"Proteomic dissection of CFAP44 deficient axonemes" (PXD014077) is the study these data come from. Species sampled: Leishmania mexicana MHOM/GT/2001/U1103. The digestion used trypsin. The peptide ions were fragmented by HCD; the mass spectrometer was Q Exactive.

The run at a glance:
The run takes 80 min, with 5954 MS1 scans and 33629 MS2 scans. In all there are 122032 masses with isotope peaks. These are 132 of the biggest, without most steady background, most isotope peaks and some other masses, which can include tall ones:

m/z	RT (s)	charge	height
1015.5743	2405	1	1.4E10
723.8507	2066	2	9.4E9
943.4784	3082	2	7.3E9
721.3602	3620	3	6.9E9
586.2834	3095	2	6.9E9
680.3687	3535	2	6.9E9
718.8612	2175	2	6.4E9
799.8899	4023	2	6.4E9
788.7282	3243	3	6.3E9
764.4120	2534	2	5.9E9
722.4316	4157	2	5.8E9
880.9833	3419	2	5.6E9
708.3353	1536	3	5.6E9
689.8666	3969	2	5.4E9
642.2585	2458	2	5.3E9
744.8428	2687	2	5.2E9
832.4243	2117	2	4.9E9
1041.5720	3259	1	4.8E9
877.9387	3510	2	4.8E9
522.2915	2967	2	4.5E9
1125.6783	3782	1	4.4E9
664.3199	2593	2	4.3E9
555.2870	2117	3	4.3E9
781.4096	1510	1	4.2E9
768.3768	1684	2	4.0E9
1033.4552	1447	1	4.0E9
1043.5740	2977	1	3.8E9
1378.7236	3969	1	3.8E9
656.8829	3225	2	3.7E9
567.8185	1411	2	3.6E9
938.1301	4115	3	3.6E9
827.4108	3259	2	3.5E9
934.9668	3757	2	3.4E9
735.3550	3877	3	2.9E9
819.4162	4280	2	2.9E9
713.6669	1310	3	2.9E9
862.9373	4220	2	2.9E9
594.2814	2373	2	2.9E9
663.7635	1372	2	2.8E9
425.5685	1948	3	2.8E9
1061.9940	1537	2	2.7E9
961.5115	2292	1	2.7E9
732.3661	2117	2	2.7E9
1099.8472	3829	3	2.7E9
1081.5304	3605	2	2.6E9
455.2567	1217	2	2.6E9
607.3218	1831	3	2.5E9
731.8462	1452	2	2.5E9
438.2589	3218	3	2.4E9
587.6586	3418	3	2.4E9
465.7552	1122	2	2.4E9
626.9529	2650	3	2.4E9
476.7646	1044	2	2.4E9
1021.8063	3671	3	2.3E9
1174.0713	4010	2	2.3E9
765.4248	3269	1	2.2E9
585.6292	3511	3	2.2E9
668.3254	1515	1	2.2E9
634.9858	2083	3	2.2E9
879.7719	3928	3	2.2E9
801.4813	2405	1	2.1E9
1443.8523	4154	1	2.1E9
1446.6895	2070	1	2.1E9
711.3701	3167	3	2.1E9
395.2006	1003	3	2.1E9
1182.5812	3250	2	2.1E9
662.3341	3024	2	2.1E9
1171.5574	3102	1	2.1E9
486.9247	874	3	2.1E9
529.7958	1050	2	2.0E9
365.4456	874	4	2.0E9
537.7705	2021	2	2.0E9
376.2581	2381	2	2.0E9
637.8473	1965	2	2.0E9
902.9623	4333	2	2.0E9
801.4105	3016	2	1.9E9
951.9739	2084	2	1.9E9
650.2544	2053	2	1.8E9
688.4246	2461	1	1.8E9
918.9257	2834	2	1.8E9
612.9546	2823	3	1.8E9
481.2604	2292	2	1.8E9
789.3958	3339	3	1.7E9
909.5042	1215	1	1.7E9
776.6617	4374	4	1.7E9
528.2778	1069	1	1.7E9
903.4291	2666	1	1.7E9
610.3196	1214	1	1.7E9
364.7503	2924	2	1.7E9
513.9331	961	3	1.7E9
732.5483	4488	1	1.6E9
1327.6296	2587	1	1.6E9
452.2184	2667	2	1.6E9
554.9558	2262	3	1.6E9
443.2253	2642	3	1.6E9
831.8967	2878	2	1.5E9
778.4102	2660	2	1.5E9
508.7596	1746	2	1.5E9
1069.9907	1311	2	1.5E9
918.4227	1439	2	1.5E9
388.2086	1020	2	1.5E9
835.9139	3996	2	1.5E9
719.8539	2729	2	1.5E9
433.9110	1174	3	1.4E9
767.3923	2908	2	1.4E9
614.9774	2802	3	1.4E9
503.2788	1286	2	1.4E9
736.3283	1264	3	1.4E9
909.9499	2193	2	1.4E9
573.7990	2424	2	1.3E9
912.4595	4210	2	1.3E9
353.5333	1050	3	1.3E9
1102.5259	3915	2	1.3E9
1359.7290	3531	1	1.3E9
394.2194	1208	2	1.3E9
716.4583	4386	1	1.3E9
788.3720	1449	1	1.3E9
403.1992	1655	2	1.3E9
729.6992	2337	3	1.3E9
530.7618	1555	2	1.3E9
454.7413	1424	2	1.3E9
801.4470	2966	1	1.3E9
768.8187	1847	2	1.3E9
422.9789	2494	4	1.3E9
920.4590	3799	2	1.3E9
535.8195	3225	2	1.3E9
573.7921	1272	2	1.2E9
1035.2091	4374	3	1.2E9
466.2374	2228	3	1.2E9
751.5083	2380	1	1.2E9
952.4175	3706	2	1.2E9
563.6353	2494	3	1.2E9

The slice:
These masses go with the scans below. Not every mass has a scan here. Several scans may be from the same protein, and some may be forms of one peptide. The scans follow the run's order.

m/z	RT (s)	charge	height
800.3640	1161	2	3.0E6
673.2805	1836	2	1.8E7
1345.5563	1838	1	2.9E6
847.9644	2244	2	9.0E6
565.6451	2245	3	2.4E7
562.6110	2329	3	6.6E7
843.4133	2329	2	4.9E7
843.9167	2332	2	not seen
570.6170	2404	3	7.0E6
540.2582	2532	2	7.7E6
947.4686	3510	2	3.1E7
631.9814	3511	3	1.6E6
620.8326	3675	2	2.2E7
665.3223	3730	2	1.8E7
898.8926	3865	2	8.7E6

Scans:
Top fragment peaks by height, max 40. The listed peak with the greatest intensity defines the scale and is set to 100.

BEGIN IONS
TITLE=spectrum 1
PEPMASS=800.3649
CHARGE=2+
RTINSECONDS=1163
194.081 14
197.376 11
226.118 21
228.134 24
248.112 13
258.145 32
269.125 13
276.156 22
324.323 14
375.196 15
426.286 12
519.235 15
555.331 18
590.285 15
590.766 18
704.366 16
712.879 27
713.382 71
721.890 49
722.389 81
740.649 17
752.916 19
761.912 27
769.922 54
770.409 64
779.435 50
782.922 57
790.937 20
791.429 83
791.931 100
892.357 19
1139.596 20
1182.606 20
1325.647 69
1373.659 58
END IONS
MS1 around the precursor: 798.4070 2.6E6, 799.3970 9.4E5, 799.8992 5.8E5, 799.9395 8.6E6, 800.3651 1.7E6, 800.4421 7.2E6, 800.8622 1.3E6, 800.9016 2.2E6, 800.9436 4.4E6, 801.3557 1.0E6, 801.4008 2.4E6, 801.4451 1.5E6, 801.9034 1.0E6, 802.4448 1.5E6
Candidate peptides: unknown

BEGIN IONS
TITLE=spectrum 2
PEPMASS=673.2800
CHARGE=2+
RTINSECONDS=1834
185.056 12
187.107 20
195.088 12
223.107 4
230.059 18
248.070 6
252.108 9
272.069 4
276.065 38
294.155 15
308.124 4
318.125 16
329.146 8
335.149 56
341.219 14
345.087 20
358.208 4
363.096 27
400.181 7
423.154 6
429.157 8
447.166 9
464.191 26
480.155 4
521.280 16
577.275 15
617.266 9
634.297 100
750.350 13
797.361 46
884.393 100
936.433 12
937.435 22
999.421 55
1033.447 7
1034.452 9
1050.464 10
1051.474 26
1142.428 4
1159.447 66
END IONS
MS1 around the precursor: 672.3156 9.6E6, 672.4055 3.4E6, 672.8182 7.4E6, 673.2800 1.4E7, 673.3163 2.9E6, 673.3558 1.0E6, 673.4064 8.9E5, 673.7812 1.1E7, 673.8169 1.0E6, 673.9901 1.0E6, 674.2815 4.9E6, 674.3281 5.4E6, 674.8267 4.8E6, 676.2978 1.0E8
Candidate peptides:
- SVC[+57.0215]DSYGIEC[+57.0215]R - near certain
Explained peaks: 187.107: b(2) | 248.070: internal-C[+57.0215]D-CO | 276.065: internal-C[+57.0215]D | 308.124: internal-SYG | 318.125: y(2)-NH3 | 335.149: y(2) | 345.087: internal-C[+57.0215]DS-H2O | 363.096: internal-C[+57.0215]DS | 447.166: y(3)-NH3 | 464.191: y(3) | 577.275: y(4) | 617.266: y(5)-NH3 | 634.297: y(5) | 797.361: y(6) | 884.393: y(7) | 999.421: y(8) | 1142.428: y(9)-NH3 | 1159.447: y(9)
Likely co-fragmented peptide: VGHNWNDQAFR [z=2] - 294.155: b(3) | 521.280: y(4) | 750.350: y(6) | 936.433: y(7)

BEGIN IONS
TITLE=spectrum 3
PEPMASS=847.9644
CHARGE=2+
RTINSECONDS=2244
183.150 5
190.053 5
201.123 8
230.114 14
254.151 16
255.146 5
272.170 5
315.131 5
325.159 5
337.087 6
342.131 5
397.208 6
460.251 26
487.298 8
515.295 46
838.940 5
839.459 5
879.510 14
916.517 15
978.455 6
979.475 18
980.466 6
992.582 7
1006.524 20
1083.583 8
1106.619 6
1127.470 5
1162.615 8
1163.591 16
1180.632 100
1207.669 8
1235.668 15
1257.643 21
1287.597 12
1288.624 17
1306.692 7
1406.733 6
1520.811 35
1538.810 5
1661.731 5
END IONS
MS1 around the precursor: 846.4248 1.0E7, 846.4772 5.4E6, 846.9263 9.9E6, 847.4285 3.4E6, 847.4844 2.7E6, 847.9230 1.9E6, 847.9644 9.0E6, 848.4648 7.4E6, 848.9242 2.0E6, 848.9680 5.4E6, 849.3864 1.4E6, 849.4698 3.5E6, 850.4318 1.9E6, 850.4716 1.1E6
Candidate peptides:
- ATVSRPPAVLNEAVDR - near certain
Explained peaks: 201.123: internal-TV | 254.151: b(3)-H2O | 315.131: internal-NEA | 460.251: y(4) | 487.298: a(5) | 515.295: b(5) | 839.459: p-NH3++ | 879.510: b(9) | 992.582: b(10) | 1083.583: y(10) | 1106.619: b(11) | 1162.615: y(11)-H2O | 1163.591: y(11)-NH3 | 1180.632: y(11) | 1235.668: b(12) | 1306.692: b(13) | 1406.733: y(13)-NH3 | 1520.811: b(15)

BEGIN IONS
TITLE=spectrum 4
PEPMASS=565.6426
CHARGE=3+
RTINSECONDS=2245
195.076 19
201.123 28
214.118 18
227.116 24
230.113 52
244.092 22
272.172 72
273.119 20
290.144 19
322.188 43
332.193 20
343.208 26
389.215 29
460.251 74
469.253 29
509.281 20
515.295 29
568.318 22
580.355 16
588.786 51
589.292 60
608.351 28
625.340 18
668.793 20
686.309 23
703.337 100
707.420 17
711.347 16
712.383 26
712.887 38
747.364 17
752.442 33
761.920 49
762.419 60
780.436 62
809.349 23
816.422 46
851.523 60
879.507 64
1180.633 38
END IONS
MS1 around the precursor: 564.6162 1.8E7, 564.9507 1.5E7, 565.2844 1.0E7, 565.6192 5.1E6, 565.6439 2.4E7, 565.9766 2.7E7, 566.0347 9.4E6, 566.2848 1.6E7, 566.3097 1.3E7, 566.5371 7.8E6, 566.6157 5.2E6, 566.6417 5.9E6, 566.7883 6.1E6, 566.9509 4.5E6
The same neutral mass as scan 3, at another charge and at about the same time. The peaks in common include that scan's b(5), b(9), y(4) and y(11).
Candidate peptides:
- ATVSRPPAVLNEAVDR - near certain
Explained peaks: 201.123: internal-TV | 244.092: internal-NE | 273.119: y(2)-NH3 | 290.144: y(2) | 343.208: internal-VSR | 389.215: y(3) | 460.251: y(4) | 515.295: b(5) | 589.292: y(5) | 686.309: y(6)-NH3 | 703.337: y(6) | 712.383: y(13)++ | 712.887: y(13)++ M+1 | 752.442: a(8) | 761.920: y(14)++ | 762.419: b(8)-H2O | 780.436: b(8) | 816.422: y(7) | 879.507: b(9) | 1180.633: y(11)

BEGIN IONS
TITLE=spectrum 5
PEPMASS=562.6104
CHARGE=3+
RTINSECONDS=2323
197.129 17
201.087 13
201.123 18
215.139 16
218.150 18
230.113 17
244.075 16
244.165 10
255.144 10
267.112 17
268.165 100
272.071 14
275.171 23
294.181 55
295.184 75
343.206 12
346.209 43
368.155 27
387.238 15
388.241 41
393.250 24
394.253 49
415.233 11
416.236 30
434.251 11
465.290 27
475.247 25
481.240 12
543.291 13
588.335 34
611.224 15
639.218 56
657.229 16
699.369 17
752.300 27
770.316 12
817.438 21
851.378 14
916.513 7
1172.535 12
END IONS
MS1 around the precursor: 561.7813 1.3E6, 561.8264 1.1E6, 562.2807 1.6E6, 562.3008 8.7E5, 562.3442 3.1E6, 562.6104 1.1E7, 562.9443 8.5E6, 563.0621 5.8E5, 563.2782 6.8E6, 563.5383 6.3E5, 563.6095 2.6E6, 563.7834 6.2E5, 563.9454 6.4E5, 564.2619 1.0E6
Candidate peptides:
- EC[+57.0215]TEHIVTQLEAGAK - near certain
Explained peaks: 201.123: y(2)-NH3 | 218.150: y(2) | 272.071: b(2)-H2O | 275.171: y(3) | 346.209: y(4) | 368.155: internal-TEH | 475.247: y(5) | 481.240: internal-TEHI | 588.335: y(6) | 639.218: b(5)-H2O | 657.229: b(5) | 699.369: y(7)-NH3 | 752.300: b(6)-H2O | 770.316: b(6) | 817.438: y(8) | 851.378: b(7)-H2O | 916.513: y(9)

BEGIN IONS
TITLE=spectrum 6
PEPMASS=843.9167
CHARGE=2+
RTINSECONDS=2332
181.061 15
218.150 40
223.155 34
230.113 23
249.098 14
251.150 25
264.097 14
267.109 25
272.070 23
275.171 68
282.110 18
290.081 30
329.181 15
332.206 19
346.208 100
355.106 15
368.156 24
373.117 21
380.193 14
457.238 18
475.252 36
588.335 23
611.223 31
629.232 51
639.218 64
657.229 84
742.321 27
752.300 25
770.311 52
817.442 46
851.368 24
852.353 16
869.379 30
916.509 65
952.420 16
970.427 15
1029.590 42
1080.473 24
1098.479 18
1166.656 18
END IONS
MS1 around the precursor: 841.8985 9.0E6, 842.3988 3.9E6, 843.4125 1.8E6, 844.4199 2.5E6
Candidate peptides:
- EC[+57.0215]TEHIVTQLEAGAK selected as M+1 - near certain
Explained peaks: 218.150: y(2) | 223.155: internal-HI-CO | 230.113: internal-TQ | 249.098: internal-EH-H2O | 251.150: internal-HI | 267.109: internal-EH | 272.070: b(2)-H2O | 275.171: y(3) | 290.081: b(2) | 329.181: y(4)-NH3 | 346.208: y(4) | 368.156: internal-TEH | 373.117: b(3)-H2O | 380.193: internal-EHI | 457.238: y(5)-H2O | 475.252: y(5) | 588.335: y(6) | 629.232: a(5) | 639.218: b(5)-H2O | 657.229: b(5) | 742.321: a(6) | 752.300: b(6)-H2O | 770.311: b(6) | 817.442: y(8) | 851.368: b(7)-H2O | 869.379: b(7) | 916.509: y(9) | 952.420: b(8)-H2O | 970.427: b(8) | 1029.590: y(10) | 1080.473: b(9)-H2O | 1098.479: b(9) | 1166.656: y(11)

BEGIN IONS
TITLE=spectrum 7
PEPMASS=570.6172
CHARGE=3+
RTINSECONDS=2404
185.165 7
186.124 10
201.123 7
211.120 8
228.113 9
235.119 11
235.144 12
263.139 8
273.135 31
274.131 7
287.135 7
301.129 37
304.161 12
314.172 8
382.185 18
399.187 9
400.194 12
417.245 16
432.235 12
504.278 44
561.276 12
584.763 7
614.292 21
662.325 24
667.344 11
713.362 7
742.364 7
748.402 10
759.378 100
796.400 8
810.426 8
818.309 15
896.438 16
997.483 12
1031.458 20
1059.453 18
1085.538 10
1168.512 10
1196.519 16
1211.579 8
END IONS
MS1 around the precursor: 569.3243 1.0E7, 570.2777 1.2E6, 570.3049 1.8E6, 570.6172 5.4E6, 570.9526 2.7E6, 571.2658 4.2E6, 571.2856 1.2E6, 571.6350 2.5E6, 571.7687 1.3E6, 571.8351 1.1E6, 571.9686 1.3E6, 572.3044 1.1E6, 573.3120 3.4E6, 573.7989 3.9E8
Candidate peptides:
- HYVVDVTHPTEAWR - near certain
Explained peaks: 201.123: internal-VT | 235.119: internal-HP | 235.144: internal-YV-CO | 263.139: internal-YV | 273.135: a(2) | 301.129: b(2) | 314.172: internal-VVD | 382.185: b(3)-H2O | 399.187: internal-PTEA | 400.194: b(3) | 432.235: y(3) | 561.276: y(4) | 614.292: b(5) | 662.325: y(5) | 713.362: b(6) | 759.378: y(6) | 796.400: b(7)-H2O | 896.438: y(7) | 997.483: y(8) | 1211.579: y(10)

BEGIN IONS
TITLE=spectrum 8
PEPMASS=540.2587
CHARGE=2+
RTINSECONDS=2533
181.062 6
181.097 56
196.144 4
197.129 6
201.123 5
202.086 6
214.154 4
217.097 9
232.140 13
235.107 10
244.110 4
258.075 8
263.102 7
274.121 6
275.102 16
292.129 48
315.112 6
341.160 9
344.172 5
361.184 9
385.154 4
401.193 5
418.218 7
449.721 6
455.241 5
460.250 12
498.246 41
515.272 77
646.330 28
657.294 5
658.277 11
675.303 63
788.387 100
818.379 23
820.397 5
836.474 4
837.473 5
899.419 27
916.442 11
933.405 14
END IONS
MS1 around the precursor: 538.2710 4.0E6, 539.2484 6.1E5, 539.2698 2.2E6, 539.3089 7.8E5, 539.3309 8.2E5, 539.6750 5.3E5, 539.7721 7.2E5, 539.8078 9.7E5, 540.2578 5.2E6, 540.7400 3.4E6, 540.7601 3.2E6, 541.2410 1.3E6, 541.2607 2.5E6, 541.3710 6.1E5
Candidate peptides:
- YQIC[+57.0215]PGWR - near certain
Explained peaks: 244.110: internal-GW | 274.121: b(2)-H2O | 275.102: b(2)-NH3 | 292.129: b(2) | 315.112: internal-C[+57.0215]PG | 341.160: internal-PGW | 344.172: y(2)-NH3 | 401.193: y(3)-NH3 | 418.218: y(3) | 498.246: y(4)-NH3 | 515.272: y(4) | 658.277: y(5)-NH3 | 675.303: y(5) | 788.387: y(6) | 899.419: y(7)-NH3 | 916.442: y(7)
Likely co-fragmented peptide: FDGDWVEGR [z=2] - 232.140: y(2) | 263.102: b(2) | 361.184: y(3) | 460.250: y(4) | 646.330: y(5) | 818.379: y(7) | 933.405: y(8)

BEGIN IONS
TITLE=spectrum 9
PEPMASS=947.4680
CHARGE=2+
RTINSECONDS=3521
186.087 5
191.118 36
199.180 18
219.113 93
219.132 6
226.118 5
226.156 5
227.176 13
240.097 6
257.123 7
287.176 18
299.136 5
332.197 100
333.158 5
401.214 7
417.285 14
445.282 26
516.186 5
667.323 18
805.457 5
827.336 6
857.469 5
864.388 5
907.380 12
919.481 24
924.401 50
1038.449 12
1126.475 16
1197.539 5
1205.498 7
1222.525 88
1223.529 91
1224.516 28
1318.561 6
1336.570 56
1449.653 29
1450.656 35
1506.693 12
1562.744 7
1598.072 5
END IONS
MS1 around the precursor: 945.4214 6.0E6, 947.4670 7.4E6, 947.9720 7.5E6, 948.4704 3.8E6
Candidate peptides:
- AFIIINPSNPC[+57.0215]GSNFSR - near certain
Explained peaks: 191.118: a(2) | 199.180: internal-II-CO | 219.113: b(2) | 227.176: internal-II | 299.136: internal-NPS | 332.197: b(3) | 417.285: a(4) | 445.282: b(4) | 516.186: internal-PC[+57.0215]GSN | 667.323: y(6) | 907.380: y(8)-NH3 | 924.401: y(8) | 1038.449: y(9) | 1205.498: y(11)-NH3 | 1222.525: y(11) | 1223.529: y(11) M+1 | 1318.561: y(12)-H2O | 1336.570: y(12) | 1449.653: y(13) | 1450.656: y(13) M+1 | 1562.744: y(14)

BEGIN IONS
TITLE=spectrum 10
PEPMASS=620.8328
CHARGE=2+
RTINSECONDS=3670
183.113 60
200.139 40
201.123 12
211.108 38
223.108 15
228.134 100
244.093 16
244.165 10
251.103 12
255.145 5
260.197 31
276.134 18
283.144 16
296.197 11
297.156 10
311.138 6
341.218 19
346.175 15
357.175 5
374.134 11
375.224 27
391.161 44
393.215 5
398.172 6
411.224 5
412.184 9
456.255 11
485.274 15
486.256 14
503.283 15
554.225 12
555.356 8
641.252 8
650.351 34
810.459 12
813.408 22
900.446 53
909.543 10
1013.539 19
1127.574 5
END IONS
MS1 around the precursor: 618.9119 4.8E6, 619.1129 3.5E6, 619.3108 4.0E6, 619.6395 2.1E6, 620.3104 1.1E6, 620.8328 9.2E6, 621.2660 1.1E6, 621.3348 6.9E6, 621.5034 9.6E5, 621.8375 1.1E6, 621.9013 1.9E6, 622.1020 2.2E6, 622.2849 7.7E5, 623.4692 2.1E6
Candidate peptides:
- LNLSYFQDLK - near certain
Explained peaks: 183.113: internal-LS-H2O | 200.139: a(2) | 201.123: internal-LS | 211.108: b(2)-NH3 | 223.108: internal-SY-CO | 228.134: b(2) | 244.093: internal-QD | 251.103: internal-SY | 260.197: y(2) | 276.134: internal-FQ | 283.144: internal-YF-CO | 311.138: internal-YF | 341.218: b(3) | 357.175: internal-QDL | 375.224: y(3) | 391.161: internal-FQD | 398.172: internal-SYF | 411.224: b(4)-NH3 | 485.274: y(4)-H2O | 486.256: y(4)-NH3 | 503.283: y(4) | 554.225: internal-YFQD | 650.351: y(5) | 813.408: y(6) | 900.446: y(7) | 1013.539: y(8) | 1127.574: y(9)

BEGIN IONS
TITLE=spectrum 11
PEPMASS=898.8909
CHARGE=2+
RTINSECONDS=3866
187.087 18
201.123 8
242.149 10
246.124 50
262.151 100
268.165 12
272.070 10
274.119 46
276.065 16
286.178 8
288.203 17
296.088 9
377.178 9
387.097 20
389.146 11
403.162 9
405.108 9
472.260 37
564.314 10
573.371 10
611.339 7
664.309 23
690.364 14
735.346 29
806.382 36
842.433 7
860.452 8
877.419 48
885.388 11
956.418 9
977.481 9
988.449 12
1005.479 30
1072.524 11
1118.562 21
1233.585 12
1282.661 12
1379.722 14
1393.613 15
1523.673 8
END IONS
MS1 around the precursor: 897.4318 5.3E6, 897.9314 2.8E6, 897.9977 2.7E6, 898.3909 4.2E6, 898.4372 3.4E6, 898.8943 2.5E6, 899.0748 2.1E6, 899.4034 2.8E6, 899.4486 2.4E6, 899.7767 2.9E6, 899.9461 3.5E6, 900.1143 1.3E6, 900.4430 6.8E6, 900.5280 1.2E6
Candidate peptides:
- SWEC[+57.0215]DLQAAAGMVDSR selected as M+1 - near certain
Explained peaks: 242.149: internal-LQ | 246.124: a(2) | 262.151: y(2) | 274.119: b(2) | 276.065: internal-C[+57.0215]D | 377.178: y(3) | 387.097: internal-EC[+57.0215]D-H2O | 389.146: internal-C[+57.0215]DL | 403.162: b(3) | 405.108: internal-EC[+57.0215]D | 664.309: y(6) | 735.346: y(7) | 806.382: y(8) | 877.419: y(9) | 988.449: y(10)-NH3 | 1005.479: y(10) | 1118.562: y(11) | 1233.585: y(12) | 1393.613: y(13)

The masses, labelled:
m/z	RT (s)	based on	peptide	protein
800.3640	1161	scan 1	unknown	-
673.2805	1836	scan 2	SVC[+57.0215]DSYGIEC[+57.0215]R	Tyrosine aminotransferase (E9AT13)
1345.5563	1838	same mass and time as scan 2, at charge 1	SVC[+57.0215]DSYGIEC[+57.0215]R	Tyrosine aminotransferase (E9AT13)
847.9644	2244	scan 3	ATVSRPPAVLNEAVDR	Tyrosine aminotransferase (E9AT13)
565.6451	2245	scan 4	ATVSRPPAVLNEAVDR	Tyrosine aminotransferase (E9AT13)
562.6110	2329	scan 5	EC[+57.0215]TEHIVTQLEAGAK	Tyrosine aminotransferase (E9AT13)
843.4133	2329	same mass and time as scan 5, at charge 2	EC[+57.0215]TEHIVTQLEAGAK	Tyrosine aminotransferase (E9AT13)
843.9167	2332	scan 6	EC[+57.0215]TEHIVTQLEAGAK selected as M+1	Tyrosine aminotransferase (E9AT13)
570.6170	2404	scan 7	HYVVDVTHPTEAWR	Transmembrane protein (E9AY26)
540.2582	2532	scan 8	YQIC[+57.0215]PGWR	Tyrosine aminotransferase (E9AT13)
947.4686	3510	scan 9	AFIIINPSNPC[+57.0215]GSNFSR	Tyrosine aminotransferase (E9AT13)
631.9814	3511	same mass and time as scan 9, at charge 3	AFIIINPSNPC[+57.0215]GSNFSR	Tyrosine aminotransferase (E9AT13)
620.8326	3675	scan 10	LNLSYFQDLK	Tyrosine aminotransferase (E9AT13)
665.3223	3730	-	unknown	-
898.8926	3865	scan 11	SWEC[+57.0215]DLQAAAGMVDSR selected as M+1	Tyrosine aminotransferase (E9AT13)

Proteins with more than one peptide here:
- Scans 2, 3, 4, 5, 6, 8, 9, 10 and 11: 7 peptides of Tyrosine aminotransferase (LMXM_36_2360, E9AT13). These scans cover residues 180-190, 199-214, 217-233, 287-294, 342-356, 383-392 and 423-438 of its 448 residues.